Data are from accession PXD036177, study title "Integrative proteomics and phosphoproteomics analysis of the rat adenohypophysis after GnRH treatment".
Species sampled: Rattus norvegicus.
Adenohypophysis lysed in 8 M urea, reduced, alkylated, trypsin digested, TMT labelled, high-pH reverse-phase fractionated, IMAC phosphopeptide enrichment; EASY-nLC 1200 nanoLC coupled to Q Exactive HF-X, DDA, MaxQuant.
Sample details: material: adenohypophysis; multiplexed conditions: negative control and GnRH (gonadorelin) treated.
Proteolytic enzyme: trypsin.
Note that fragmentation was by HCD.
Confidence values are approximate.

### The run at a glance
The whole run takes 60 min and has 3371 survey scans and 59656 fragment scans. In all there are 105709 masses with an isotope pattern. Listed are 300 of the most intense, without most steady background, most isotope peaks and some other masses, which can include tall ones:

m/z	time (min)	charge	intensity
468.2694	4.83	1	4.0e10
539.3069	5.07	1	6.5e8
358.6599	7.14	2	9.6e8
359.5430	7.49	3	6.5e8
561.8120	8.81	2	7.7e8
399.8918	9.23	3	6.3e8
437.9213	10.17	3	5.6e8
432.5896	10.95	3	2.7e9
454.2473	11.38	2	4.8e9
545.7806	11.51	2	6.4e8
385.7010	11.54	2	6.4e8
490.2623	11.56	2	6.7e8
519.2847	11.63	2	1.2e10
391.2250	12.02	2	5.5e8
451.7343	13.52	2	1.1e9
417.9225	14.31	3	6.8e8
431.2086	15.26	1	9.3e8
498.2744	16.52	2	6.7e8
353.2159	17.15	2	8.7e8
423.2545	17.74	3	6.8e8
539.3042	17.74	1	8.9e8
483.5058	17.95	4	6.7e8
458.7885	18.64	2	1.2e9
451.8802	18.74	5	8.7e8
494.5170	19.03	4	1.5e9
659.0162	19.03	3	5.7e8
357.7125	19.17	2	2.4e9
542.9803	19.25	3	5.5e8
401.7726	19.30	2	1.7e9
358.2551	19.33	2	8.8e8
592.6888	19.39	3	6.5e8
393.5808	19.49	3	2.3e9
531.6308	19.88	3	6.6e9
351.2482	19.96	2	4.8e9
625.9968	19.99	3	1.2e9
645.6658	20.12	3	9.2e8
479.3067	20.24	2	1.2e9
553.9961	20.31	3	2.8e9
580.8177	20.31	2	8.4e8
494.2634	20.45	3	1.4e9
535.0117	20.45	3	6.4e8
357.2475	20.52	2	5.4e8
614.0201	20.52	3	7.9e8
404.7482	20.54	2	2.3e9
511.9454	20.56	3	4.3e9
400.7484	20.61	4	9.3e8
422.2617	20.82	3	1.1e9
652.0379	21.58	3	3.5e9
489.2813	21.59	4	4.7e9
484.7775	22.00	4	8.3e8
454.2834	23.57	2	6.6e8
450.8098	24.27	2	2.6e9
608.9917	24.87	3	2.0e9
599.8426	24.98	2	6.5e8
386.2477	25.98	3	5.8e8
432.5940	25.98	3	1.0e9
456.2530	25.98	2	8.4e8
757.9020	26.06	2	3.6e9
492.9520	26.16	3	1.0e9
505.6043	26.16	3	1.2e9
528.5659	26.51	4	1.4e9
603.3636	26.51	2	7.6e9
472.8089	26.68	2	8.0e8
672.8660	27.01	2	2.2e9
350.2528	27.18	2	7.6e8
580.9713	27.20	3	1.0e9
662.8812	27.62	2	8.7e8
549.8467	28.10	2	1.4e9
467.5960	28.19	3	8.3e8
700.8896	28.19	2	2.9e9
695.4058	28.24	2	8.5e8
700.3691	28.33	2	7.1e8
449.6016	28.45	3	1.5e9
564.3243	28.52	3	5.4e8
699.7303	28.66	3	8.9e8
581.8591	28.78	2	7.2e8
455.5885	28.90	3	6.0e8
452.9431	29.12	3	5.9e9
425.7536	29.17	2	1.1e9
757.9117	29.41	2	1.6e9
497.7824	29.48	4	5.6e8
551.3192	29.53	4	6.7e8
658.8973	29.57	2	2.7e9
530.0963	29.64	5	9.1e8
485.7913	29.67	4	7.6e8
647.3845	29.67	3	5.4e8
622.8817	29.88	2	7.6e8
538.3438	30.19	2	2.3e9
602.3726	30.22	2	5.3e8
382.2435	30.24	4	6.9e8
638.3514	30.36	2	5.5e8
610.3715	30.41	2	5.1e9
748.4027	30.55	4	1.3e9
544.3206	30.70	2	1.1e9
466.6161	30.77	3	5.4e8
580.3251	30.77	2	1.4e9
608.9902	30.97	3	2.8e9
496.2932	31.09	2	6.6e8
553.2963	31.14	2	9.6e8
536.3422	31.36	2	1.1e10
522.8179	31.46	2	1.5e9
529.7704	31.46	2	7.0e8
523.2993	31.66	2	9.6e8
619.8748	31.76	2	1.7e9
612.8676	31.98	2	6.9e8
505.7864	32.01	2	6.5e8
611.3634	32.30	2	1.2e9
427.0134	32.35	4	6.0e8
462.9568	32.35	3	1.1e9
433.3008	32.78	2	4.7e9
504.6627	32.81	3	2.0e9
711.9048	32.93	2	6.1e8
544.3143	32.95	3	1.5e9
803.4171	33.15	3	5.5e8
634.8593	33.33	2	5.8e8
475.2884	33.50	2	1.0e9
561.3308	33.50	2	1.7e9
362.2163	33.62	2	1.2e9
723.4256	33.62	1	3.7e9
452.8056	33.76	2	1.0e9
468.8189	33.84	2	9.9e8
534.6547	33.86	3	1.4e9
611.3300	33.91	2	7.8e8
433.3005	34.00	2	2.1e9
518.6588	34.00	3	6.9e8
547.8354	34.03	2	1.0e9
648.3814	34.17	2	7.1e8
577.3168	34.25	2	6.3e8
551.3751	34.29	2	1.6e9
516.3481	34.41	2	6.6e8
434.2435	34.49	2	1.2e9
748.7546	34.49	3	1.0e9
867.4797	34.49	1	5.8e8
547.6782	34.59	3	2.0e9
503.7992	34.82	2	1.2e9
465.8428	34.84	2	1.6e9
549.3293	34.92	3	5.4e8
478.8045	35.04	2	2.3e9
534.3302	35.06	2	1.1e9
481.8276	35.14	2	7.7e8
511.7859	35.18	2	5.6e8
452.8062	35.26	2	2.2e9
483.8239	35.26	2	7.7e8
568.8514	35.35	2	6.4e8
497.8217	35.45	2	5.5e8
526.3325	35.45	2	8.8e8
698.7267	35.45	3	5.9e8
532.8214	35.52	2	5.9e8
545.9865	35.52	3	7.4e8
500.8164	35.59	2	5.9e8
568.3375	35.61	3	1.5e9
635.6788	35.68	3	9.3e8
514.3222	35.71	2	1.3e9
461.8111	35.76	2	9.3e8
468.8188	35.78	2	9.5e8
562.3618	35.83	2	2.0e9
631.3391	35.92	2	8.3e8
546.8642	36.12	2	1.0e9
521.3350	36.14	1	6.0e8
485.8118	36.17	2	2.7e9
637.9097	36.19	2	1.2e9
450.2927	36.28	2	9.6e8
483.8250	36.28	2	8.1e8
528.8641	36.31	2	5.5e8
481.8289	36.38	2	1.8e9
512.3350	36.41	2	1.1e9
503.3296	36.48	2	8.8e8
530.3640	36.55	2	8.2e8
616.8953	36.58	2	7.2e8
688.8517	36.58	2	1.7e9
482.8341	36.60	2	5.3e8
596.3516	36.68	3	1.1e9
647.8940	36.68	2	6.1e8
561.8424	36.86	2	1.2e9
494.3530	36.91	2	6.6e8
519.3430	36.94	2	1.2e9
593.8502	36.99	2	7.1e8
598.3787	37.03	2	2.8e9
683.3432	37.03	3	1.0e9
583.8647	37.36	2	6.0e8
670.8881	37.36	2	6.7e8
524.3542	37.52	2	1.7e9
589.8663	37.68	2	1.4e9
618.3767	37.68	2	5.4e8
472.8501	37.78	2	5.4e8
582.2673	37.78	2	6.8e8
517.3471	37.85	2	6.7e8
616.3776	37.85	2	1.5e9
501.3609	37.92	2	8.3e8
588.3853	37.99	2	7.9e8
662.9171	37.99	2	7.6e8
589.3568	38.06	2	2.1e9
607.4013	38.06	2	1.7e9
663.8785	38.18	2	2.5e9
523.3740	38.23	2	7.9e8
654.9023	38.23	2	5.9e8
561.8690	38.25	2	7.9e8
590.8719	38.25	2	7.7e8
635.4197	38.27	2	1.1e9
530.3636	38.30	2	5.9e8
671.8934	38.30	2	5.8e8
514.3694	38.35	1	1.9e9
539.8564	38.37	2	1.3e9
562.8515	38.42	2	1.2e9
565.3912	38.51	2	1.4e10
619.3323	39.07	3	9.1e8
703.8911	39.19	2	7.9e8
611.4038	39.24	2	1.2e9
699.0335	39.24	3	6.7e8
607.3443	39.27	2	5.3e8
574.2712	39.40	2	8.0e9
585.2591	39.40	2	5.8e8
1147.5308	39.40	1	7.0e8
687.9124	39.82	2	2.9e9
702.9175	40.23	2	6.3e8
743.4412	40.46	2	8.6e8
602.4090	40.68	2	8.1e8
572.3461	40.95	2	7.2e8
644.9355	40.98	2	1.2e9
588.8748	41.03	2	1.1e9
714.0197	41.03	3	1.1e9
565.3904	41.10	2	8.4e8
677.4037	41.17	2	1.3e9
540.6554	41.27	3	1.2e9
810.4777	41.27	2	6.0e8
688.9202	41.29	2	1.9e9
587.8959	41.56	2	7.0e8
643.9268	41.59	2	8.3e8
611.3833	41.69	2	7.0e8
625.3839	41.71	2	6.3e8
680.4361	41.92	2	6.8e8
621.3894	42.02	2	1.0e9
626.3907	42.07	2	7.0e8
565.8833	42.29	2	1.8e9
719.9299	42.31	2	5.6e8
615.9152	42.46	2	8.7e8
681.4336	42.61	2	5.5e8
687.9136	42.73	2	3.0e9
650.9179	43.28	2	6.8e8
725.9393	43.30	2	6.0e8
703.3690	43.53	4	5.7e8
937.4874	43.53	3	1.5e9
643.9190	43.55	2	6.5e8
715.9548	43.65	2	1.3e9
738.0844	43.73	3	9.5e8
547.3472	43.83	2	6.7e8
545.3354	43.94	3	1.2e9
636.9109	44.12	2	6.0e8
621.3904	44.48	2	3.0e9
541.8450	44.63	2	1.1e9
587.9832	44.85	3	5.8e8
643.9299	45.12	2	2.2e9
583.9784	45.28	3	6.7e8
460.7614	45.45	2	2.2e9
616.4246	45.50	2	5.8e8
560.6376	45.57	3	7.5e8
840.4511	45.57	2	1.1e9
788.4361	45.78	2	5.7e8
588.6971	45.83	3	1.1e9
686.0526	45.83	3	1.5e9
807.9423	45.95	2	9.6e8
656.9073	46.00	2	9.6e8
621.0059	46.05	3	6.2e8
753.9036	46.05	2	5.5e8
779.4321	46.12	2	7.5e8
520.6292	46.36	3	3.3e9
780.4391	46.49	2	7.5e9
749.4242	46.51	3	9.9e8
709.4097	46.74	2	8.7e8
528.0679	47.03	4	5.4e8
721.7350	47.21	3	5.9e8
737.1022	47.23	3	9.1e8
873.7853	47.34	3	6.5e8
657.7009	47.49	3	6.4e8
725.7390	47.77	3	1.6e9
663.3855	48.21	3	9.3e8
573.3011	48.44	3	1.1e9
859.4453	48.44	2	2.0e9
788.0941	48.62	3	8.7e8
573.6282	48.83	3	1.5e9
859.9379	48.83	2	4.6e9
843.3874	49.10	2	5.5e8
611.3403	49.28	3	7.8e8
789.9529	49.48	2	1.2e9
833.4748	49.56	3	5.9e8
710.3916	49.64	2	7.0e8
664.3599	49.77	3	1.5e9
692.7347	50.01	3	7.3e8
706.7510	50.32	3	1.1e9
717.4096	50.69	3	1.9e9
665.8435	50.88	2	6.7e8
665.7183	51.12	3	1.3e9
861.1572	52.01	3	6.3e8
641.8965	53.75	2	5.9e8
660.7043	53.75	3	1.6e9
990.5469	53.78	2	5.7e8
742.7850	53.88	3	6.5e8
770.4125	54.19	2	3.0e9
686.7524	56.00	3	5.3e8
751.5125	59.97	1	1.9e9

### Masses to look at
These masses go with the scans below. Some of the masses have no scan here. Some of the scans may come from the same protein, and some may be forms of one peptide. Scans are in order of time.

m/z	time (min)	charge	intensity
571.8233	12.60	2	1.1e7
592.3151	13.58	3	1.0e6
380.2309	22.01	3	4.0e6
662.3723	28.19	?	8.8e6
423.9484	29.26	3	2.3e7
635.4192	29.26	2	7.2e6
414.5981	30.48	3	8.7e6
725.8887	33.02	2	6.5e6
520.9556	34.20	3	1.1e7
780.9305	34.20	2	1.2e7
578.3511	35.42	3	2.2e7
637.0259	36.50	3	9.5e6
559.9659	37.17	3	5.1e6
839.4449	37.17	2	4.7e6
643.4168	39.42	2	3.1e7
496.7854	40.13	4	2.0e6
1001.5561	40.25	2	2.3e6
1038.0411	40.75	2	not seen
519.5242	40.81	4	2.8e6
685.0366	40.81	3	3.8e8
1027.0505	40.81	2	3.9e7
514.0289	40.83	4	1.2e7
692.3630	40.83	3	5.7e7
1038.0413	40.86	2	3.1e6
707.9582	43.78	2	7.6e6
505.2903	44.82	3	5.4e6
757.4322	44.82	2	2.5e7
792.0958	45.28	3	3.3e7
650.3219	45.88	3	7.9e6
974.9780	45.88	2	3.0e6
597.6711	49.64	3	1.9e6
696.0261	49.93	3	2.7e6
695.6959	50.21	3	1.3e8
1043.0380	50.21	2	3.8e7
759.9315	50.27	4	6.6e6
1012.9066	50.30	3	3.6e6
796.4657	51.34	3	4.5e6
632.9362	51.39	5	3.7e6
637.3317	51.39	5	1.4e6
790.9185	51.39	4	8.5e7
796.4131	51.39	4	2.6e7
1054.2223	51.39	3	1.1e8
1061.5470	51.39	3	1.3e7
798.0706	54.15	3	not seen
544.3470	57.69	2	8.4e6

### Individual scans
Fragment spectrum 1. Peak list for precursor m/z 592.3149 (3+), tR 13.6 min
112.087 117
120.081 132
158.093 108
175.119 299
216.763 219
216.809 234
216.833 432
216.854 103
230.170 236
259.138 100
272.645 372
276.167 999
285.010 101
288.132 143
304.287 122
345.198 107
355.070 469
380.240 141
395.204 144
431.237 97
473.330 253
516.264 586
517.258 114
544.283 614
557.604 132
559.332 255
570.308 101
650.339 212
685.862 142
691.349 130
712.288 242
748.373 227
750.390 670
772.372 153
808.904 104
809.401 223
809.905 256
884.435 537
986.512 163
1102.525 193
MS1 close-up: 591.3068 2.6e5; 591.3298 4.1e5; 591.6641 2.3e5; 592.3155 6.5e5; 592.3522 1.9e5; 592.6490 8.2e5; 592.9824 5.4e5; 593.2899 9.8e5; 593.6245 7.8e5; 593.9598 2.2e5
Top candidate: [+229.1629]-DNSSRPSQVVAETR
P(correct): 0.80
Protein: Elongation factor 2 (Eef2, P05197), if the peptide is right
Ion assignments: 175.119: y1; 276.167: y2; 986.512: y9; 345.198: b1; 395.204: b5(2+); 650.339: b10(2+); 685.862: b11(2+); 750.390: b12(2+); 158.093: y1-NH3; 259.138: y2-NH3; 772.372: b5-NH3; 431.237: a2; 112.087: immonium R-NH3; 230.170: tag ion

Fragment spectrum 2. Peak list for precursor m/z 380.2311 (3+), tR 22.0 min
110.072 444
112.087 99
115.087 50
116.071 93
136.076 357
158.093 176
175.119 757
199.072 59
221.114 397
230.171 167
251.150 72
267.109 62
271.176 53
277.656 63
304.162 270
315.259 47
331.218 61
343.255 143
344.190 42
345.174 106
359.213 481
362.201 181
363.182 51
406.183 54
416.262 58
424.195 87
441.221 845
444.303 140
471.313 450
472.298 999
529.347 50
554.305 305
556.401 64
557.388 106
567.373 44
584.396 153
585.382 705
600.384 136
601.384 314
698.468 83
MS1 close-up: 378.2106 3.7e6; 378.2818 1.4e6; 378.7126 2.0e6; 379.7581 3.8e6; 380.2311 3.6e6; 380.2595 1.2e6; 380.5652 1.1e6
Top candidate: [+229.1629]-ELLIHER
P(correct): 0.70
Close rivals: [+229.1629]-LELLHER (0.30)
The fragments do not clearly separate these candidates.
Protein: ubiquitinyl hydrolase 1 (Otulin, B0BMY6), if the peptide is right
Ion assignments, assuming the first: 175.119: y1; 304.162: y2; 441.221: y3; 221.114: y3(2+); 554.305: y4; 277.656: y4(2+); 359.213: b1; 472.298: b2; 585.382: b3; 698.468: b4; 158.093: y1-NH3; 424.195: y3-NH3; 567.373: b3-H2O; 331.218: a1; 444.303: a2; 557.388: a3; 251.150: int. IH; 267.109: int. HE; 110.072: immonium H; 112.087: immonium R-NH3; 230.171: tag ion

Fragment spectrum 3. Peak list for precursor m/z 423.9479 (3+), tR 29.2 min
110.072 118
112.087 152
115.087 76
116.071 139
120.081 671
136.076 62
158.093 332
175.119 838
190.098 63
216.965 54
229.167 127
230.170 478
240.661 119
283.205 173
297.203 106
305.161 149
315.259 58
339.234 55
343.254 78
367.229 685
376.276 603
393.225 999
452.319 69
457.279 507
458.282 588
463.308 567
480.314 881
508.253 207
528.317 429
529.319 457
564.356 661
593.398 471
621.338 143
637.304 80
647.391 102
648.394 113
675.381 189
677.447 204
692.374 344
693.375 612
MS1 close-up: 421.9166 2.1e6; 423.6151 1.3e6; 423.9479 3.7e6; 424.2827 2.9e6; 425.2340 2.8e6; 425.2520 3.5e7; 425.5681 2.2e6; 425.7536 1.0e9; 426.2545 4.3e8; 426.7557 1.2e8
Top candidate: [+229.1629]-HLLLTSK[+229.1629]
P(correct): 0.99
Protein: Obg-like ATPase 1 (Ola1, A0JPJ7)
Ion assignments: 376.276: y1; 463.308: y2; 564.356: y3; 677.447: y4; 367.229: b1; 480.314: b2; 240.661: b2(2+); 593.398: b3; 297.203: b3(2+); 339.234: a1; 452.319: a2; 110.072: immonium H; 230.170: tag ion

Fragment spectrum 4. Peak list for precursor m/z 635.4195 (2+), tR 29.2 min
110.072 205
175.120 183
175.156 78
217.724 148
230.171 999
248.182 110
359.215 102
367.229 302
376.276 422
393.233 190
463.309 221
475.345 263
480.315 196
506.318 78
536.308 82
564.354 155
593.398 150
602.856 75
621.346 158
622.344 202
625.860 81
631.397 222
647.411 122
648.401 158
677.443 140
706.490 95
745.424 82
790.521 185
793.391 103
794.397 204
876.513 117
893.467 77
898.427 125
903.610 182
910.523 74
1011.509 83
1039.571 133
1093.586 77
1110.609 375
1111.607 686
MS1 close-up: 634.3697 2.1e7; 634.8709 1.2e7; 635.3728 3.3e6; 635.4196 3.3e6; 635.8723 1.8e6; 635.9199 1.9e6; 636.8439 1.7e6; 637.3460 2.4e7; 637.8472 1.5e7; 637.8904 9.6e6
Same neutral mass as scan 3, at another charge and at about the same time. The peaks in common include scan 3's b1, b2, b3, y1, y2, y3 and y4.
Top candidate: [+229.1629]-HLLLTSK[+229.1629]
P(correct): 0.99
Protein: Obg-like ATPase 1 (Ola1, A0JPJ7)
Ion assignments: 376.276: y1; 463.309: y2; 564.354: y3; 677.443: y4; 790.521: y5; 903.610: y6; 367.229: b1; 480.315: b2; 593.398: b3; 706.490: b4; 110.072: immonium H; 230.171: tag ion

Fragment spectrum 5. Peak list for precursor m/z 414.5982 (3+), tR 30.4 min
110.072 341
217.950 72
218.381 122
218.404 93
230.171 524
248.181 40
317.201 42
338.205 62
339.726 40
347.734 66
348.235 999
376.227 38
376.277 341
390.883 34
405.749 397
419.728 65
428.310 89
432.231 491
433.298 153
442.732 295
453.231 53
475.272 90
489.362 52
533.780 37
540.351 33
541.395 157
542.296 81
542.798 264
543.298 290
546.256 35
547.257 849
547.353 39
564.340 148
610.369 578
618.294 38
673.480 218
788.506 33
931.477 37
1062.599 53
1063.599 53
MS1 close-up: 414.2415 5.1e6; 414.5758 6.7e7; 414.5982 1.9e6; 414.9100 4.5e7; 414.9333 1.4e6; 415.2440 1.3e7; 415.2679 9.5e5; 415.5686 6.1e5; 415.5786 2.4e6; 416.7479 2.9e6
Top candidate: [+229.1629]-VVLHMGK[+229.1629]
P(correct): 0.98
Protein: Huntingtin-interacting protein 1-related protein (Hip1r, Q99PW9)
Ion assignments: 376.277: y1; 433.298: y2; 564.340: y3; 428.310: b2; 541.395: b3; 339.726: b4(2+); 110.072: immonium H; 230.171: tag ion

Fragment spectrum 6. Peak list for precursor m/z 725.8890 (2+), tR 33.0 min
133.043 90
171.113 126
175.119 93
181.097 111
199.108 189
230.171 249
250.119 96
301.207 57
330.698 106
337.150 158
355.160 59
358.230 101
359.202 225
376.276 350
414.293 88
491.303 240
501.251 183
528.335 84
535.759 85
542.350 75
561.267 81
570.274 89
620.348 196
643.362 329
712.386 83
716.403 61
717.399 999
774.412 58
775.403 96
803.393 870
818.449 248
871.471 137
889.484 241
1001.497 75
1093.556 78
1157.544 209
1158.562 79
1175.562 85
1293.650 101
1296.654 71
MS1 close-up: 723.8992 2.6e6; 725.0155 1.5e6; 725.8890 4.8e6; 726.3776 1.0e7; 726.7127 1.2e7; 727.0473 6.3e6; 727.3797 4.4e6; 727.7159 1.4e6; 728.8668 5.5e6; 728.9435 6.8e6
Top candidate: [+229.1629]-QALFQQEMAR
P(correct): 0.90
Protein: Transmembrane prolyl 4-hydroxylase (P4htm, A6I372)
Ion assignments: 175.119: y1; 1093.556: y9; 358.230: b1; 542.350: b3; 230.171: tag ion
Further peaks fit a co-eluting peptide: [+229.1629]-AINDC[+57.0215]PTSSLATPEDK[+229.1629], charge 3, m/z 726.38; its peaks: 376.276: y1; 414.293: b2; 491.303: y2; 528.335: b3; 620.348: y3; 643.362: b4; 717.399: y4; 803.393: b5; 818.449: y5; 889.484: y6; 1001.497: b7; 1175.562: b9

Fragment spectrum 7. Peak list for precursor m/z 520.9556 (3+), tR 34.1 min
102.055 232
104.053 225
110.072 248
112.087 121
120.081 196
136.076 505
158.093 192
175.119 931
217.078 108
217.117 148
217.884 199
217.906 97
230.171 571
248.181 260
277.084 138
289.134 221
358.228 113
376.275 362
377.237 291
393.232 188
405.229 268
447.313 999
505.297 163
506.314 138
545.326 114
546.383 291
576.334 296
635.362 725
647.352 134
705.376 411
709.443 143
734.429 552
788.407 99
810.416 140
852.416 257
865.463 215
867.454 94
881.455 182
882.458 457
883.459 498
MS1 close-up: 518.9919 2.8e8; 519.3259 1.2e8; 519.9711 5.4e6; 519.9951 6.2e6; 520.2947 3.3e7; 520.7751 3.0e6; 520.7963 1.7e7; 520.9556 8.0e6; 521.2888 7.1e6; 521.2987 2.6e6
Top candidate: [+229.1629]-QFAEM[+15.9949]YVAK[+229.1629]
P(correct): 0.99
Protein: Elongation factor 2 (Eef2, P05197)
Ion assignments: 376.275: y1; 447.313: y2; 546.383: y3; 709.443: y4; 358.228: b1; 505.297: b2; 576.334: b3; 705.376: b4; 852.416: b5; 102.055: immonium E; 104.053: immonium M; 120.081: immonium F; 136.076: immonium Y; 230.171: tag ion

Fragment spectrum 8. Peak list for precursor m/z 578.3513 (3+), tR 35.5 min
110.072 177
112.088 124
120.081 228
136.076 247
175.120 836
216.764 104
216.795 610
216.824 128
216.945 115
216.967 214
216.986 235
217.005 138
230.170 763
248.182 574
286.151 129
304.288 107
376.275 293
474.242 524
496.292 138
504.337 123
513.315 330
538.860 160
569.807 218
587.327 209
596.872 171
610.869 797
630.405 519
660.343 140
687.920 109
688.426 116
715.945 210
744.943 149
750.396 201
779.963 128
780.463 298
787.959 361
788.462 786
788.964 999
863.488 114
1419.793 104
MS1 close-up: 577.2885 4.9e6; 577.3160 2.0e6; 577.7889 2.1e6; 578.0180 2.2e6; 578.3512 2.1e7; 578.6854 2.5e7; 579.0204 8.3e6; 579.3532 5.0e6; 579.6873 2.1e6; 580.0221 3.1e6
Top candidate: [+229.1629]-EDLYLK[+229.1629]PIQR
P(correct): 0.99
Protein: Elongation factor 2 (Eef2, P05197)
Ion assignments: 175.120: y1; 513.315: y4; 630.405: y8(2+); 687.920: y9(2+); 474.242: b2; 587.327: b3; 750.396: b4; 610.869: b6(2+); 715.945: b8(2+); 779.963: b9(2+); 286.151: y2-NH3; 496.292: y4-NH3; 112.088: immonium R-NH3; 136.076: immonium Y; 230.170: tag ion; 688.426: y9(2+) iso1

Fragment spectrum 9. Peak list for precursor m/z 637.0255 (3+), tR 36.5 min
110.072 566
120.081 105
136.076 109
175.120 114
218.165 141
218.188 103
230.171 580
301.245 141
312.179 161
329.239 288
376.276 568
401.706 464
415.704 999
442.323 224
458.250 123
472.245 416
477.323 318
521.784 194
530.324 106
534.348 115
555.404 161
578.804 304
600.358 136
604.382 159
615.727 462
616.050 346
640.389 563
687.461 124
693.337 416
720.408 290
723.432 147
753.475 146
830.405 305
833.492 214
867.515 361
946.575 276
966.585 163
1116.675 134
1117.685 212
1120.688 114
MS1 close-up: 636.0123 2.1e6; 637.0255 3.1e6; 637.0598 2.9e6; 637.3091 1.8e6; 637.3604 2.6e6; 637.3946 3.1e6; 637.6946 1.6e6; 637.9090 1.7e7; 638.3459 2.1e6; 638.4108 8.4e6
Top candidate: [+229.1629]-DQYGHLVNIYTK[+229.1629]
P(correct): 0.99
Protein: Huntingtin-interacting protein 1-related protein (Hip1r, Q99PW9)
Ion assignments: 376.276: y1; 477.323: y2; 640.389: y3; 753.475: y4; 867.515: y5; 966.585: y6; 693.337: b4; 830.405: b5; 415.704: b5(2+); 472.245: b6(2+); 521.784: b7(2+); 578.804: b8(2+); 600.358: y8-NH3(2+); 110.072: immonium H; 136.076: immonium Y; 230.171: tag ion
Further peaks fit a co-eluting peptide: [+229.1629]-VLLGETGK[+229.1629], charge 2, m/z 637.91; its peaks: 442.323: b2; 534.348: y3; 720.408: y5; 833.492: y6; 946.575: y7

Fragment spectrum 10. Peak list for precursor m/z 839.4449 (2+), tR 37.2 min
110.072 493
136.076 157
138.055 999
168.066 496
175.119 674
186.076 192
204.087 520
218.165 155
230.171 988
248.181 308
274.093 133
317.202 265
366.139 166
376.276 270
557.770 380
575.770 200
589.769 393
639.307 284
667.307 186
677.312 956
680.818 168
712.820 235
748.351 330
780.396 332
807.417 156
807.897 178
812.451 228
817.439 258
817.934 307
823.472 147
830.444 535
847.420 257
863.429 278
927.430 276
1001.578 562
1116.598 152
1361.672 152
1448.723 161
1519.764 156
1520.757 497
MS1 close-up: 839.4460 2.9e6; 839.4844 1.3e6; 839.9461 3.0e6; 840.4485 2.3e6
Top candidate: [+229.1629]-SGGMDAVQTVTGGLR
P(correct): 0.90
Protein: EH-domain containing 4 (Ehd4, F7F1H3)
Ion assignments: 175.119: y1; 1001.578: y10; 1116.598: y11; 317.202: b1; 677.312: b5; 748.351: b6; 847.420: b7; 830.444: precursor-H2O(2+); 230.171: tag ion

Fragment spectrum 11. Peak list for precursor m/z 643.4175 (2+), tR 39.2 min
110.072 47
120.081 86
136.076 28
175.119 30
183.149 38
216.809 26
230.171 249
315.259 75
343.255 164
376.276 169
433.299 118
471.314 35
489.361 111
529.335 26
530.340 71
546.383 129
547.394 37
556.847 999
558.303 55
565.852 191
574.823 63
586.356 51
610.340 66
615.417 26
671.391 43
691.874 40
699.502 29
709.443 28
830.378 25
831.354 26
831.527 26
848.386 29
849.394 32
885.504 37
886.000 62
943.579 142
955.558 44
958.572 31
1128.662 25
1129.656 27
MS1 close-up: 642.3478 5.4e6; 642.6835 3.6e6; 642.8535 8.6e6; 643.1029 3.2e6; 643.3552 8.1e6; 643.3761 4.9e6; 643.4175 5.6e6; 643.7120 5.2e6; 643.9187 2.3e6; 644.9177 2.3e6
Top candidate: [+229.1629]-LPNSVLGK[+229.1629]
P(correct): 0.50
Protein: EH-domain containing 4 (Ehd4, F7F1H3), if the peptide is right
Ion assignments: 376.276: y1; 433.299: y2; 546.383: y3; 943.579: y7; 343.255: b1; 315.259: a1; 230.171: tag ion

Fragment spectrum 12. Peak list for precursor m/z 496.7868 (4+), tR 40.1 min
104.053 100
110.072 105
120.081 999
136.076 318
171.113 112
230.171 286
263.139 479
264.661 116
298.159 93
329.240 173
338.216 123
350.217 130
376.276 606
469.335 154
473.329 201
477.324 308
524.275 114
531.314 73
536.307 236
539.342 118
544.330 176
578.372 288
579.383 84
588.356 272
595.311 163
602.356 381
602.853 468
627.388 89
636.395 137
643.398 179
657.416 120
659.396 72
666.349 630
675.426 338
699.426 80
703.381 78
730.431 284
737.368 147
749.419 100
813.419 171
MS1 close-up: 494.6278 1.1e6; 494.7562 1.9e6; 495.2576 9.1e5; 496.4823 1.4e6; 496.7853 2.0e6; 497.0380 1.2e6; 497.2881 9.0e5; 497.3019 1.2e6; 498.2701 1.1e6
Top candidate: [+229.1629]-LK[+229.1629]PEYDIMC[+57.0215]K[+229.1629]
P(correct): 0.90
Protein: Obg-like ATPase 1 (Ola1, A0JPJ7)
Ion assignments: 376.276: y1; 536.307: y2; 602.853: b6(2+); 659.396: b7(2+); 104.053: immonium M; 136.076: immonium Y; 230.171: tag ion
Further peaks fit a co-eluting peptide: [+229.1629]-M[+15.9949]FAAFPTTK[+229.1629], charge 3, m/z 496.62; its peaks: 477.324: y2; 524.275: b2; 578.372: y3; 595.311: b3; 666.349: b4; 675.426: y4; 813.419: b5

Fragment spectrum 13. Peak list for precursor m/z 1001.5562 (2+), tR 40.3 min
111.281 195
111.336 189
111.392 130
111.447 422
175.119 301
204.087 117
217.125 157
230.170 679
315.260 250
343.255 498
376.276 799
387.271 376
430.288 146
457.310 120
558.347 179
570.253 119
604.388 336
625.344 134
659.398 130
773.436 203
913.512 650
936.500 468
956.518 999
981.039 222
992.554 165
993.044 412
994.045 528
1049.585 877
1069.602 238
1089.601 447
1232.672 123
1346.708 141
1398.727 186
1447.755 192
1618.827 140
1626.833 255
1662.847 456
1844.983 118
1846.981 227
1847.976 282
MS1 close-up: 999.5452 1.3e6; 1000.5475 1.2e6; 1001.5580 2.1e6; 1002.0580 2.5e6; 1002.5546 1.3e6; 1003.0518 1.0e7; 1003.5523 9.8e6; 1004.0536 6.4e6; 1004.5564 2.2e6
Top candidate: [+229.1629]-ARPFPDGLAEDIDK[+229.1629]
P(correct): 0.90
Protein: Elongation factor 2 (Eef2, P05197)
Ion assignments: 376.276: y1; 604.388: y3; 1089.601: y8; 457.310: b2; 913.512: b6; 1398.727: b11; 1626.833: b13; 992.554: precursor-H2O(2+); 993.044: precursor-NH3(2+); 230.170: tag ion

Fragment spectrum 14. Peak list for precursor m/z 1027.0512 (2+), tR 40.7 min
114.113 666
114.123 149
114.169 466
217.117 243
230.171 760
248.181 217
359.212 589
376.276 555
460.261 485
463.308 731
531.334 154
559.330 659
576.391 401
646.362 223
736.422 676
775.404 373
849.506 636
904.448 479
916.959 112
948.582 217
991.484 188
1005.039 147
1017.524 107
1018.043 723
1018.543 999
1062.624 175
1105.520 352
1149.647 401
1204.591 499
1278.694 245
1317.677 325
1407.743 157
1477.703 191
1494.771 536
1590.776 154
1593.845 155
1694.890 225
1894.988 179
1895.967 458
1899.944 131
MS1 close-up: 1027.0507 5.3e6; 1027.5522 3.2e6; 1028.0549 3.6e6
Top candidate: [+229.1629]-ETVSEESNVLC[+57.0215]LSK[+229.1629]
P(correct): 0.99
Protein: Elongation factor 2 (Eef2, P05197)
Ion assignments: 376.276: y1; 463.308: y2; 576.391: y3; 736.422: y4; 849.506: y5; 948.582: y6; 1062.624: y7; 1149.647: y8; 1278.694: y9; 1407.743: y10; 1494.771: y11; 1593.845: y12; 1694.890: y13; 359.212: b1; 460.261: b2; 559.330: b3; 646.362: b4; 775.404: b5; 904.448: b6; 991.484: b7; 1105.520: b8; 1204.591: b9; 1317.677: b10; 1477.703: b11; 1590.776: b12; 531.334: a3; 1018.043: precursor-H2O(2+); 1018.543: precursor-NH3(2+); 230.171: tag ion

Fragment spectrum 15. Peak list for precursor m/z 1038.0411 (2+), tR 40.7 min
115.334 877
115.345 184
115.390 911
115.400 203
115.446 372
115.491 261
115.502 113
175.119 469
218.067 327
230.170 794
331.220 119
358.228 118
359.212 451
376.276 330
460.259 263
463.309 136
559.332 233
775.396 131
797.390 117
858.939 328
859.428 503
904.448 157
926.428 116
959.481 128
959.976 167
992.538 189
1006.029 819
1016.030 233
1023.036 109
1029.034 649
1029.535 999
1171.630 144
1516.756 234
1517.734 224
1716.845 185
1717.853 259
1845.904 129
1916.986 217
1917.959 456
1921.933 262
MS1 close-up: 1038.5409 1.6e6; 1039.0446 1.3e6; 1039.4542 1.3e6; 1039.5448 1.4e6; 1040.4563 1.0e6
Against scan 14, this peptide measures about 21.98 Da heavier. Recurring here: scan 14's b1, b2, b3, b5, y1 and y2. Shifted by that mass: that scan's b6 to 926.428, y11 to 1516.756, y13 to 1716.845.
Top candidate: [+229.1629]-ETVSEESNVLC[+57.0215]LSK[+229.1629] plus a sodium ion in place of a proton (+21.982 Da), site not determined
P(correct): 0.90
Protein: Elongation factor 2 (Eef2, P05197)
Ion assignments: 376.276: y1; 463.309: y2; 1516.756: y11; 1716.845: y13; 858.939: y13(2+); 359.212: b1; 460.259: b2; 559.332: b3; 775.396: b5; 926.428: b6; 331.220: a1; 1029.034: precursor-H2O(2+); 1029.535: precursor-NH3(2+); 230.170: tag ion; 1717.853: y13 iso1

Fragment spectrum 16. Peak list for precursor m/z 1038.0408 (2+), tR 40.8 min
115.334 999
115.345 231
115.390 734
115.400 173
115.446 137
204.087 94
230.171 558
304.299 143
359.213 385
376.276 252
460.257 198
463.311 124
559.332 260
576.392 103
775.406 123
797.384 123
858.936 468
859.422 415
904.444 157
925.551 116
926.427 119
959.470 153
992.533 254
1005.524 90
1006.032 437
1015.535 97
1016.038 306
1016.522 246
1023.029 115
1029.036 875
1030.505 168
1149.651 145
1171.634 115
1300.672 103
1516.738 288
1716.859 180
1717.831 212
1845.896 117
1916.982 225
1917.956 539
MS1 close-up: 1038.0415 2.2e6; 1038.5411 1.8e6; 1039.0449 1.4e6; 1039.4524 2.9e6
The same precursor as scan 15 and at about the same time. The peaks in common include scan 15's b3, b5, b6, y1, y2, y11, y13 and y13(2+).
Top candidate: [+229.1629]-ETVSEESNVLC[+57.0215]LSK[+229.1629], carrying a sodium ion in place of a proton (+21.982 Da) at an undetermined site
P(correct): 0.90
Protein: Elongation factor 2 (Eef2, P05197)
Ion assignments: 376.276: y1; 463.311: y2; 576.392: y3; 1149.651: y8; 1300.672: y9; 1516.738: y11; 1716.859: y13; 858.936: y13(2+); 359.213: b1; 460.257: b2; 559.332: b3; 775.406: b5; 926.427: b6; 1029.036: precursor-H2O(2+); 230.171: tag ion

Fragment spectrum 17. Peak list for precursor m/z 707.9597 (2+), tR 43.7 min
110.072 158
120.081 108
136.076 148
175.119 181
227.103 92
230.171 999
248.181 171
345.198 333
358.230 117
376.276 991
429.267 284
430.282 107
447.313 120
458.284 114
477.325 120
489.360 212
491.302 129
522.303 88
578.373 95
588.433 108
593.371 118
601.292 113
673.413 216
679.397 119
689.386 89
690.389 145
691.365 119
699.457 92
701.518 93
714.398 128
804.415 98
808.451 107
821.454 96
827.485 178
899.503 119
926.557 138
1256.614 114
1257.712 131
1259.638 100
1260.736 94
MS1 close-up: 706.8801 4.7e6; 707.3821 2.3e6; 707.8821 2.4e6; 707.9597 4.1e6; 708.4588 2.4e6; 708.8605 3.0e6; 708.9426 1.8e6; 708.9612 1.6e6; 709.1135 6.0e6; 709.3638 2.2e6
Top candidate: [+229.1629]-DQQLLVLK[+229.1629]
P(correct): 0.99
Protein: Lysophosphatidylglycerol acyltransferase 1 (Lpgat1, F1LTX8)
Ion assignments: 376.276: y1; 489.360: y2; 588.433: y3; 701.518: y4; 345.198: b1; 714.398: b4; 827.485: b5; 926.557: b6; 230.171: tag ion

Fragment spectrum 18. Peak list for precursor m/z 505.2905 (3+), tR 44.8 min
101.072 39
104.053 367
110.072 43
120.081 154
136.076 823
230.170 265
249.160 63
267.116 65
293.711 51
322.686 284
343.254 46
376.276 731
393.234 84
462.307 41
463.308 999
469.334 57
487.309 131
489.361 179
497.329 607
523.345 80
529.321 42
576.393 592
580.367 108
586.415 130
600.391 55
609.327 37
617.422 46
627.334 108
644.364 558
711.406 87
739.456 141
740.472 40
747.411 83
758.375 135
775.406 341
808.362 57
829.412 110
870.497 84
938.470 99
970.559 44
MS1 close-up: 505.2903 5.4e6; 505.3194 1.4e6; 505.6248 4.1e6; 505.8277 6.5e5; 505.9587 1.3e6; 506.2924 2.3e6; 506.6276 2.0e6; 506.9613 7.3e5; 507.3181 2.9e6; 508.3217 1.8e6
Top candidate: [+229.1629]-GPLM[+15.9949]MYISK[+229.1629]
P(correct): 0.99
Protein: Elongation factor 2 (Eef2, P05197)
Ion assignments: 376.276: y1; 463.308: y2; 576.393: y3; 739.456: y4; 870.497: y5; 497.329: b3; 644.364: b4; 775.406: b5; 938.470: b6; 580.367: b4-CH4SO; 711.406: b5-CH4SO; 469.334: a3; 747.411: a5; 104.053: immonium M; 136.076: immonium Y; 230.170: tag ion

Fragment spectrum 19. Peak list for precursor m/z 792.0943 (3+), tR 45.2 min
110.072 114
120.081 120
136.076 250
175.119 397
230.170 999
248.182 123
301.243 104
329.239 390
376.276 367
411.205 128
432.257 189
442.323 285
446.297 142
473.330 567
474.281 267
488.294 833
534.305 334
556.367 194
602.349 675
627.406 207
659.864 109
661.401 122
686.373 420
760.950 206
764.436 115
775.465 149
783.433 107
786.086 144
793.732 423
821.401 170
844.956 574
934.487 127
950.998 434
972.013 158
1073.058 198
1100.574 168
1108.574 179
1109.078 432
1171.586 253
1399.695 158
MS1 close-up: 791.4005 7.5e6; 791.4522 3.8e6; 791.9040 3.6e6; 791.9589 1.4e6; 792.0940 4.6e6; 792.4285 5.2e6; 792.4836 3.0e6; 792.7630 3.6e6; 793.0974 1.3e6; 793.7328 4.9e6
Top candidate: [+229.1629]-PFPDGLAEDIDK[+229.1629]GEVSAR
P(correct): 0.90
Protein: Elongation factor 2 (Eef2, P05197)
Ion assignments: 175.119: y1; 432.257: y4; 488.294: y7(2+); 602.349: y9(2+); 659.864: y10(2+); 844.956: y14(2+); 950.998: y16(2+); 686.373: b4; 1171.586: b9; 1399.695: b11; 972.013: b14(2+); 1100.574: b17(2+); 446.297: a2; 786.086: precursor-H2O(3+); 120.081: immonium F; 230.170: tag ion

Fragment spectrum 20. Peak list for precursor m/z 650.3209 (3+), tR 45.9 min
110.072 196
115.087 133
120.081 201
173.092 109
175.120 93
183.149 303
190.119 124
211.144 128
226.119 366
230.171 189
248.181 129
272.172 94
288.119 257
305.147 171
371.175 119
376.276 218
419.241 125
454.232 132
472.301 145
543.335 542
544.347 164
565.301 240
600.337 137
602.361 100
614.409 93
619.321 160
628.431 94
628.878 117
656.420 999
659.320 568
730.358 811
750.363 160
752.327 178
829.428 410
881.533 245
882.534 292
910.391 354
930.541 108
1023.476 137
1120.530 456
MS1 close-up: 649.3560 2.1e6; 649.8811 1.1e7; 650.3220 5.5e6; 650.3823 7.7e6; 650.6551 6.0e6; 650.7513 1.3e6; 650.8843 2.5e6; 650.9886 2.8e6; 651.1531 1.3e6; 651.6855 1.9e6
Top candidate: [+229.1629]-ANEDAVPLC[+57.0215]MAEFPR
P(correct): 0.99
Protein: Alpha-ketoglutarate-dependent dioxygenase FTO (Fto, Q2A121)
Ion assignments: 175.120: y1; 272.172: y2; 419.241: y3; 619.321: y5; 750.363: y6; 910.391: y7; 1023.476: y8; 1120.530: y9; 659.320: b4; 730.358: b5; 829.428: b6; 371.175: int. PLC[+57.0215]; 120.081: immonium F; 230.171: tag ion

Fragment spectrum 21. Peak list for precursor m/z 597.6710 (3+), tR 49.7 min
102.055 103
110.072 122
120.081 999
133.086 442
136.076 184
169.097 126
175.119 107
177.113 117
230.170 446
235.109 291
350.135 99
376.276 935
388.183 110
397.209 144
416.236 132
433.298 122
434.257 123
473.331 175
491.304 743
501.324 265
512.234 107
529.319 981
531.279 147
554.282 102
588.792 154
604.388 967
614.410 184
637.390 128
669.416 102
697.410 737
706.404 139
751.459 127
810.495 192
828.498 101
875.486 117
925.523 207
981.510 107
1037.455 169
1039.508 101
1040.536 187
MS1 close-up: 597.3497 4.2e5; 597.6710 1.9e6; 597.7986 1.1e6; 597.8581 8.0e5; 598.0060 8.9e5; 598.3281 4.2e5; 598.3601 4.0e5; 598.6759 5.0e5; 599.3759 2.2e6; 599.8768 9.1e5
Top candidate: [+229.1629]-EGIPALDN[+0.9840]FLDK[+229.1629]
P(correct): 0.99
Protein: Elongation factor 2 (Eef2, P05197)
Ion assignments: 376.276: y1; 491.304: y2; 604.388: y3; 751.459: y4; 981.510: y6; 416.236: b2; 529.319: b3; 697.410: b5; 810.495: b6; 925.523: b7; 501.324: a3; 669.416: a5; 169.097: int. PA; 397.209: int. PALD; 512.234: int. PALDN[+0.9840]; 102.055: immonium E; 120.081: immonium F; 230.170: tag ion

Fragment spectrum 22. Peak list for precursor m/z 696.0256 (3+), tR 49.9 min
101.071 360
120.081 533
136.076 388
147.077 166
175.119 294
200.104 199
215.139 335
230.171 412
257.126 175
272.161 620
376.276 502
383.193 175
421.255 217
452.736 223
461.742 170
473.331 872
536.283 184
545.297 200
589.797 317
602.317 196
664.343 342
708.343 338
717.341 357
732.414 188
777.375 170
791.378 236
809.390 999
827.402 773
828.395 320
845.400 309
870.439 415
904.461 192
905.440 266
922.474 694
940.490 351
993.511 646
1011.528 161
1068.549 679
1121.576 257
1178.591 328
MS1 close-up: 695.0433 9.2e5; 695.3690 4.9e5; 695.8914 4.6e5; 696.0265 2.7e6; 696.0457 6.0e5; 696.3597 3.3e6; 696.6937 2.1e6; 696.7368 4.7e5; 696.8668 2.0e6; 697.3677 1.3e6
Top candidate: [+229.1629]-C[+57.0215]ITGDQLGALYQDFVR via the M+1 peak
P(correct): 0.30
Close rivals: [+229.1629]-C[+57.0215]ITGDQ[+0.9840]LGALYQDFVR (0.30)
The 1 Da shift has two readings: isotope or deamidation.
Protein: Gamma-enolase (Eno2, P07323), if the peptide is right
Ion assignments, assuming the first: 175.119: y1; 421.255: y3; 536.283: y4; 664.343: y5; 827.402: y6; 940.490: y7; 1011.528: y8; 1068.549: y9; 809.390: y6-H2O; 922.474: y7-H2O; 461.742: y7-H2O(2+); 993.511: y8-H2O; 215.139: int. IT; 272.161: int. ITG; 101.071: immonium Q; 120.081: immonium F; 136.076: immonium Y; 230.171: tag ion

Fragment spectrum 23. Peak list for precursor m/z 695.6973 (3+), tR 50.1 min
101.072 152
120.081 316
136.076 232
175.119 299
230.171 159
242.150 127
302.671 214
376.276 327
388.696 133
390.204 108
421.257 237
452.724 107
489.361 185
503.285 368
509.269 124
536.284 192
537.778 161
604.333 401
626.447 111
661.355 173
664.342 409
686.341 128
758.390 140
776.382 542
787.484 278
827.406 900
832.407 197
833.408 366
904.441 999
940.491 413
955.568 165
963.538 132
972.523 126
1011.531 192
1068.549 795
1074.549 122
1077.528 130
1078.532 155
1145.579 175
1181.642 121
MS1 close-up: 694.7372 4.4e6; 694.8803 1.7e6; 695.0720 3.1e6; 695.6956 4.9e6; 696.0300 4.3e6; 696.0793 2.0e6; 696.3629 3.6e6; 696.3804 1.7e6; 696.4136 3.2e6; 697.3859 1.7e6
Top candidate: [+229.1629]-C[+57.0215]ITGDQLGALYQDFVR
P(correct): 0.99
Protein: Gamma-enolase (Eno2, P07323)
Ion assignments: 175.119: y1; 421.257: y3; 536.284: y4; 664.342: y5; 827.406: y6; 940.491: y7; 1011.531: y8; 1068.549: y9; 1181.642: y10; 390.204: b1; 503.285: b2; 604.333: b3; 661.355: b4; 776.382: b5; 904.441: b6; 1074.549: b8; 1145.579: b9; 242.150: int. QL; 101.072: immonium Q; 120.081: immonium F; 136.076: immonium Y; 230.171: tag ion

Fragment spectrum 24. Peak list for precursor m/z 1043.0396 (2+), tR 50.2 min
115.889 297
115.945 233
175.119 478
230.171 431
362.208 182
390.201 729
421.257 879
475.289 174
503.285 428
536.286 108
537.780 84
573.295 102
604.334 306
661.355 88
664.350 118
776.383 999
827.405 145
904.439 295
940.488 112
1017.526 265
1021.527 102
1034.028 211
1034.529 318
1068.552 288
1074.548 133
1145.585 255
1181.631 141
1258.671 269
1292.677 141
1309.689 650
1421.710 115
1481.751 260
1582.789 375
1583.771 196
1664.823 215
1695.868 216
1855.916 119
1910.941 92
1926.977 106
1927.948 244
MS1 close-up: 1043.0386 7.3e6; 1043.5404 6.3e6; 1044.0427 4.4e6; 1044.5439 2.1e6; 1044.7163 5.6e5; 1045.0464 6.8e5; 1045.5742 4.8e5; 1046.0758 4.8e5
Same neutral mass as scan 23, at another charge and at about the same time. Shared peaks include scan 23's y1, y3, y4, y5, y6, y7, y9 and y10.
Top candidate: [+229.1629]-C[+57.0215]ITGDQLGALYQDFVR
P(correct): 0.99
Protein: Gamma-enolase (Eno2, P07323)
Ion assignments: 175.119: y1; 421.257: y3; 536.286: y4; 664.350: y5; 827.405: y6; 940.488: y7; 1068.552: y9; 1181.631: y10; 1309.689: y11; 1481.751: y13; 1582.789: y14; 1695.868: y15; 390.201: b1; 503.285: b2; 604.334: b3; 661.355: b4; 776.383: b5; 904.439: b6; 1017.526: b7; 1074.548: b8; 1145.585: b9; 1258.671: b10; 1664.823: b13; 1910.941: b15; 1292.677: y11-NH3; 362.208: a1; 475.289: a2; 1034.028: precursor-H2O(2+); 1034.529: precursor-NH3(2+); 230.171: tag ion

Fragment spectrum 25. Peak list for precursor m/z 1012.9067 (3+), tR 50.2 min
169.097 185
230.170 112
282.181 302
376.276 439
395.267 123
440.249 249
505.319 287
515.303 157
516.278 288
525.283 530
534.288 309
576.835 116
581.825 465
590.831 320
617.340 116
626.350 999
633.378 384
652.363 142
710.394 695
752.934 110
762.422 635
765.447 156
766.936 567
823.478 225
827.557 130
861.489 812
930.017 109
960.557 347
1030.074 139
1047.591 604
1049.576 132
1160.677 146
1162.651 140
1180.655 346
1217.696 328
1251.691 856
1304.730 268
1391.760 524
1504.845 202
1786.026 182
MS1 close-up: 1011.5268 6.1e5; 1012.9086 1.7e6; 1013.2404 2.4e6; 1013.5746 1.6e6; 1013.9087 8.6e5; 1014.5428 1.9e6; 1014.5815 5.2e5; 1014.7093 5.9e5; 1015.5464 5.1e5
Top candidate: [+229.1629]-AVDHINSTIAPALISSGLSVVEQEK[+229.1629]
P(correct): 0.99
Protein: Gamma-enolase (Eno2, P07323)
Ion assignments: 376.276: y1; 505.319: y2; 633.378: y3; 762.422: y4; 861.489: y5; 960.557: y6; 1047.591: y7; 1160.677: y8; 1217.696: y9; 1304.730: y10; 1391.760: y11; 1504.845: y12; 1786.026: y15; 515.303: b3; 652.363: b4; 765.447: b5; 440.249: b6(2+); 534.288: b8(2+); 1180.655: b9; 590.831: b9(2+); 1251.691: b10; 626.350: b10(2+); 710.394: b12(2+); 766.936: b13(2+); 823.478: b14(2+); 525.283: b8-H2O(2+); 1162.651: b9-H2O; 581.825: b9-H2O(2+); 617.340: b10-H2O(2+); 930.017: b17-H2O(2+); 1030.074: b19-H2O(2+); 169.097: int. AP; 282.181: int. IAP; 395.267: int. PALI; 230.170: tag ion

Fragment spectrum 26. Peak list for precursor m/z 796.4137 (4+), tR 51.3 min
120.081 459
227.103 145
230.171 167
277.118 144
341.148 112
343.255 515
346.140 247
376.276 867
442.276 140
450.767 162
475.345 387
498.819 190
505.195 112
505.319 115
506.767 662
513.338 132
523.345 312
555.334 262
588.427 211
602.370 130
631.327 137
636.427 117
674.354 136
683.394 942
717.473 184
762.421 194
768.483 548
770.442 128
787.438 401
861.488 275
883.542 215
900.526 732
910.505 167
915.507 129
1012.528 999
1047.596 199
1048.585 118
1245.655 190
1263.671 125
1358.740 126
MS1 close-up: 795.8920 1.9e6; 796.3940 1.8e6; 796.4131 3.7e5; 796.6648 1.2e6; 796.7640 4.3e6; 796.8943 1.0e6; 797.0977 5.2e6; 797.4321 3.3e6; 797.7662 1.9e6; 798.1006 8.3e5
Top candidate: [+229.1629]-DATNVGDEGGFAPNILENSEALELVK[+229.1629], carrying a sodium ion in place of a proton (+21.982 Da) at an undetermined site
P(correct): 0.40
Protein: Gamma-enolase (Eno2, P07323), if the peptide is right
Ion assignments: 376.276: y1; 475.345: y2; 588.427: y3; 717.473: y4; 910.505: y14(2+); 631.327: b4; 120.081: immonium F; 230.171: tag ion

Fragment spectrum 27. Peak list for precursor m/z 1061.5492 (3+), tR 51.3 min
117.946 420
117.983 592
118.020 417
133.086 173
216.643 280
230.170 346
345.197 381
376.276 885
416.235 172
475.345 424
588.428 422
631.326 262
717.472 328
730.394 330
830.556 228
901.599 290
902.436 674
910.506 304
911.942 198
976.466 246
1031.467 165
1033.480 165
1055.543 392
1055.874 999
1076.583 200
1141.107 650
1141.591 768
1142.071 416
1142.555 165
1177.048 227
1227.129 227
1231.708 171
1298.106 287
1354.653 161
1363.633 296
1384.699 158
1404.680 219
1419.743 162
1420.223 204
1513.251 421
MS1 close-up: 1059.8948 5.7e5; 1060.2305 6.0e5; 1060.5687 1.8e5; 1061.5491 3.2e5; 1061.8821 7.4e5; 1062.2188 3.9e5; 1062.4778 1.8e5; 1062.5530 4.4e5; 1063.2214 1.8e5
Top candidate: [+229.1629]-DATNVGDEGGFAPNILENSEALELVK[+229.1629] with a sodium ion in place of a proton (+21.982 Da); the site is not settled
P(correct): 0.90
Protein: Gamma-enolase (Eno2, P07323)
Ion assignments: 376.276: y1; 475.345: y2; 588.428: y3; 717.472: y4; 830.556: y5; 901.599: y6; 1231.708: y9; 910.506: y14(2+); 1076.583: y18(2+); 1141.107: y19(2+); 1227.129: y21(2+); 345.197: b1; 416.235: b2; 631.326: b4; 730.394: b5; 902.436: b7; 1363.633: b12; 1055.543: precursor-H2O(3+); 1055.874: precursor-NH3(3+); 230.170: tag ion

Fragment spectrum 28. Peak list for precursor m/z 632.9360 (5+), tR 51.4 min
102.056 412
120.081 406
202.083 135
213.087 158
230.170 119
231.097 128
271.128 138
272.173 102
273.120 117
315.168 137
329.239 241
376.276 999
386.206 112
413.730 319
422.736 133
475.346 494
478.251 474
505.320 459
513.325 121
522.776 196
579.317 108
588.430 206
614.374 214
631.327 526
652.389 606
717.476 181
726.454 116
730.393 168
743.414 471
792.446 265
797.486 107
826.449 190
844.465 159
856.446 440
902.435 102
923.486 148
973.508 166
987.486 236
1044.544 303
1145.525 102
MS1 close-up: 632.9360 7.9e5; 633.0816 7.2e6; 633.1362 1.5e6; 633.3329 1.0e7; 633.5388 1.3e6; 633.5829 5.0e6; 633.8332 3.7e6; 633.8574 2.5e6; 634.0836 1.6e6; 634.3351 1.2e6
Relative to scan 27, the neutral mass is about 21.98 Da lighter. The peaks in common include that scan's b4, b5, b7, y1, y2, y3 and y4.
Top candidate: [+229.1629]-DATNVGDEGGFAPNILENSEALELVK[+229.1629]
P(correct): 0.90
Protein: Gamma-enolase (Eno2, P07323)
Ion assignments: 376.276: y1; 475.346: y2; 588.430: y3; 717.476: y4; 631.327: b4; 730.393: b5; 902.435: b7; 1145.525: b10; 315.168: int. TNV; 386.206: int. ATNV; 102.056: immonium E; 120.081: immonium F; 230.170: tag ion
Further peaks fit a co-eluting peptide: [+229.1629]-VPSTETEALASNLM[+15.9949]GMFEK[+229.1629], charge 4, m/z 633.08; its peaks: 505.320: y2; 513.325: b3; 614.374: b4; 652.389: y3; 743.414: b5; 844.465: b6; 973.508: b7; 987.486: y6; 1044.544: b8

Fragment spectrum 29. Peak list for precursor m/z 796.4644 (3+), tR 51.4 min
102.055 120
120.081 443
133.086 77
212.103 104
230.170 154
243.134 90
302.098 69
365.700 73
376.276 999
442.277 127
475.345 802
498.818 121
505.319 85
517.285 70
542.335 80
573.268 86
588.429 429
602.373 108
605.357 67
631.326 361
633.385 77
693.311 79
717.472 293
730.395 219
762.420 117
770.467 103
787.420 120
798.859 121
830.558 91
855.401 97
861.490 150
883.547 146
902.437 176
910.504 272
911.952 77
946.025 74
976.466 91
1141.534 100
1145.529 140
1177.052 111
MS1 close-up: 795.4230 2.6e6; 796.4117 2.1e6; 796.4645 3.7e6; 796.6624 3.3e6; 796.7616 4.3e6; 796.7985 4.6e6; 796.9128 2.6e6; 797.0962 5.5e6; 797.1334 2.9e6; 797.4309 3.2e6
Against scan 25, this peptide measures about 649.33 Da lighter. Shared peaks include scan 25's y1, y2, y4 and y5. Shifted by that mass: scan 25's b10 to 602.373 (b4 here).
Top candidate: [+229.1629]-STIAPALISSGLSVVEQEK[+229.1629]
P(correct): 0.90
Protein: Gamma-enolase (Eno2, P07323)
Ion assignments: 376.276: y1; 505.319: y2; 762.420: y4; 861.490: y5; 602.373: b4; 770.467: b6; 883.547: b7; 102.055: immonium E; 230.170: tag ion

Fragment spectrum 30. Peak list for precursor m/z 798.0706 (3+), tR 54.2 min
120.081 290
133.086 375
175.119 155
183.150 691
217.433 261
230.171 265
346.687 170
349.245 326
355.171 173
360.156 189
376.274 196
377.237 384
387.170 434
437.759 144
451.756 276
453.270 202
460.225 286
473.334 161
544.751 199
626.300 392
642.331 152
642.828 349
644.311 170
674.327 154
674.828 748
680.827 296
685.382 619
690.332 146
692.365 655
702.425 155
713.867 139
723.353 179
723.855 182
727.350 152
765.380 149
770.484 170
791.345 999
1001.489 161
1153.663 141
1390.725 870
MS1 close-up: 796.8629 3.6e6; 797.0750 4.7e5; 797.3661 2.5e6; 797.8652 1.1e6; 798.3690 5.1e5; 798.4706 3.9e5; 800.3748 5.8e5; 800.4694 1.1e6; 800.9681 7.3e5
Top candidate: [+229.1629]-DDPSM[+15.9949]PLPFDLTDVVSEIR via the M+1 peak
P(correct): 0.85
Protein: Alpha-ketoglutarate-dependent dioxygenase FTO (Fto, Q2A121)
Ion assignments: 175.119: y1; 1390.725: y12; 460.225: b2; 644.311: b4; 791.345: b5; 1001.489: b7; 626.300: b4-H2O; 727.350: b5-CH4SO; 360.156: int. PFD; 120.081: immonium F; 230.171: tag ion

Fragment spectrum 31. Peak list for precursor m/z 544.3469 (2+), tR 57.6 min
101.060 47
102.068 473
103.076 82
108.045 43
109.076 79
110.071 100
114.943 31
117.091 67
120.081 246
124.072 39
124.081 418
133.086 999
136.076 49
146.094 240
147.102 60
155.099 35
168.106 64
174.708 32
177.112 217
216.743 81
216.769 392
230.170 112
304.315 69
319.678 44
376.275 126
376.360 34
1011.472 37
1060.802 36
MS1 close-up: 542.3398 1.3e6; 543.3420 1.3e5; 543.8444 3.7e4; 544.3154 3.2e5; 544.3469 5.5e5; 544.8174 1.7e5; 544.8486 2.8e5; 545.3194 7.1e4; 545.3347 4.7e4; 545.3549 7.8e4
Top candidate: unassigned

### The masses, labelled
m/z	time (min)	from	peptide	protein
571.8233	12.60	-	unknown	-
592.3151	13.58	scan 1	[+229.1629]-DNSSRPSQVVAETR (uncertain)	Eef2, if the peptide is right
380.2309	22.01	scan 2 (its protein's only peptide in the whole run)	[+229.1629]-ELLIHER (uncertain)	Otulin, if the peptide is right (rests on one peptide)
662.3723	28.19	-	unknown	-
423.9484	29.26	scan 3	[+229.1629]-HLLLTSK[+229.1629]	Ola1
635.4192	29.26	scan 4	[+229.1629]-HLLLTSK[+229.1629]	Ola1
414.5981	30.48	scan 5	[+229.1629]-VVLHMGK[+229.1629]	Hip1r
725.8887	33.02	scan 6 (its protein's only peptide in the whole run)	[+229.1629]-QALFQQEMAR	P4htm (rests on one peptide)
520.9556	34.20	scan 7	[+229.1629]-QFAEM[+15.9949]YVAK[+229.1629]	Eef2
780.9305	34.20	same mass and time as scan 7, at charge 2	[+229.1629]-QFAEM[+15.9949]YVAK[+229.1629]	Eef2
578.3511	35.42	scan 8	[+229.1629]-EDLYLK[+229.1629]PIQR	Eef2
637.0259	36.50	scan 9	[+229.1629]-DQYGHLVNIYTK[+229.1629]	Hip1r
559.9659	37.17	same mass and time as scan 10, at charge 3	[+229.1629]-SGGMDAVQTVTGGLR	Ehd4
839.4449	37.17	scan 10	[+229.1629]-SGGMDAVQTVTGGLR	Ehd4
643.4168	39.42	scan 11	[+229.1629]-LPNSVLGK[+229.1629] (uncertain)	Ehd4, if the peptide is right
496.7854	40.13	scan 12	[+229.1629]-LK[+229.1629]PEYDIMC[+57.0215]K[+229.1629]	Ola1
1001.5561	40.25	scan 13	[+229.1629]-ARPFPDGLAEDIDK[+229.1629]	Eef2
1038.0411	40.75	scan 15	[+229.1629]-ETVSEESNVLC[+57.0215]LSK[+229.1629] with a sodium ion in place of a proton (+21.982 Da); the site is not settled	Eef2
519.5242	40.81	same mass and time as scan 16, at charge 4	[+229.1629]-ETVSEESNVLC[+57.0215]LSK[+229.1629] and a sodium ion in place of a proton (+21.982 Da), position not fixed by the fragments	Eef2
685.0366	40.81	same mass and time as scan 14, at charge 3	[+229.1629]-ETVSEESNVLC[+57.0215]LSK[+229.1629]	Eef2
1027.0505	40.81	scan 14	[+229.1629]-ETVSEESNVLC[+57.0215]LSK[+229.1629]	Eef2
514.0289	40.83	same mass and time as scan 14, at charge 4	[+229.1629]-ETVSEESNVLC[+57.0215]LSK[+229.1629]	Eef2
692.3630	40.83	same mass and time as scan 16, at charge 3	[+229.1629]-ETVSEESNVLC[+57.0215]LSK[+229.1629] + a sodium ion in place of a proton (+21.982 Da) (site open)	Eef2
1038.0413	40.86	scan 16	[+229.1629]-ETVSEESNVLC[+57.0215]LSK[+229.1629] plus a sodium ion in place of a proton (+21.982 Da), site not determined	Eef2
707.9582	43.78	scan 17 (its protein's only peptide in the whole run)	[+229.1629]-DQQLLVLK[+229.1629]	Lpgat1 (rests on one peptide)
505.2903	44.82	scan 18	[+229.1629]-GPLM[+15.9949]MYISK[+229.1629]	Eef2
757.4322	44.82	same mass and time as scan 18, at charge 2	[+229.1629]-GPLM[+15.9949]MYISK[+229.1629]	Eef2
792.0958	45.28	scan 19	[+229.1629]-PFPDGLAEDIDK[+229.1629]GEVSAR	Eef2
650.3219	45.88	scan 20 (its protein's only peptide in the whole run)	[+229.1629]-ANEDAVPLC[+57.0215]MAEFPR	Fto (rests on one peptide)
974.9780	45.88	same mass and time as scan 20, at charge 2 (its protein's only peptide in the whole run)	[+229.1629]-ANEDAVPLC[+57.0215]MAEFPR	Fto (rests on one peptide)
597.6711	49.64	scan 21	[+229.1629]-EGIPALDN[+0.9840]FLDK[+229.1629]	Eef2
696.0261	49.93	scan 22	[+229.1629]-C[+57.0215]ITGDQLGALYQDFVR via the M+1 peak (only a guess)	Eno2, if the peptide is right
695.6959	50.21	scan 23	[+229.1629]-C[+57.0215]ITGDQLGALYQDFVR	Eno2
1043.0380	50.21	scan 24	[+229.1629]-C[+57.0215]ITGDQLGALYQDFVR	Eno2
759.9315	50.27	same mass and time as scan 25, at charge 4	[+229.1629]-AVDHINSTIAPALISSGLSVVEQEK[+229.1629]	Eno2
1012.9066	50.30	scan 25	[+229.1629]-AVDHINSTIAPALISSGLSVVEQEK[+229.1629]	Eno2
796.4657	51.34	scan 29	[+229.1629]-STIAPALISSGLSVVEQEK[+229.1629]	Eno2
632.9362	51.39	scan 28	[+229.1629]-DATNVGDEGGFAPNILENSEALELVK[+229.1629]	Eno2
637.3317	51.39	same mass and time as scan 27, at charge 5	[+229.1629]-DATNVGDEGGFAPNILENSEALELVK[+229.1629] with a sodium ion in place of a proton (+21.982 Da); the site is not settled	Eno2
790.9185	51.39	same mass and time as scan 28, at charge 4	[+229.1629]-DATNVGDEGGFAPNILENSEALELVK[+229.1629]	Eno2
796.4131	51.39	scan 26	[+229.1629]-DATNVGDEGGFAPNILENSEALELVK[+229.1629], carrying a sodium ion in place of a proton (+21.982 Da) at an undetermined site (only a guess)	Eno2, if the peptide is right
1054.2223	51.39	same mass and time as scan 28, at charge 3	[+229.1629]-DATNVGDEGGFAPNILENSEALELVK[+229.1629]	Eno2
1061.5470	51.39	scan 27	[+229.1629]-DATNVGDEGGFAPNILENSEALELVK[+229.1629], carrying a sodium ion in place of a proton (+21.982 Da) at an undetermined site	Eno2
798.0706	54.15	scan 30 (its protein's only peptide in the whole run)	[+229.1629]-DDPSM[+15.9949]PLPFDLTDVVSEIR via the M+1 peak	Fto (rests on one peptide)
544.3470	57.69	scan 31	unknown	-

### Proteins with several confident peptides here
- Scans 3, 4 and 12: 2 peptides of Obg-like ATPase 1 (Ola1, A0JPJ7). These scans cover residues 179-188 and 217-223 of its 396 residues.
- Scans 5 and 9: 2 peptides of Huntingtin-interacting protein 1-related protein (Hip1r, Q99PW9). These scans cover residues 136-147 and 904-910 of its 1079 residues.
- Scans 7, 8, 13, 14, 15, 16, 18, 19 and 21: 7 peptides of Elongation factor 2 (Eef2, P05197). These scans cover residues 227-235, 392-400, 440-449, 581-594, 606-625 and 846-857 of its 858 residues. Scan 1 may belong here too.
- Scans 20 and 30: 2 peptides of Alpha-ketoglutarate-dependent dioxygenase FTO (Fto, Q2A121). These scans cover residues 163-177 and 476-494 of its 502 residues.
- Scans 23, 24, 25, 27, 28 and 29: 4 peptides of Gamma-enolase (Eno2, P07323). These scans cover residues 65-89, 203-228 and 270-285 of its 434 residues. Scans 22 and 26 may belong here too.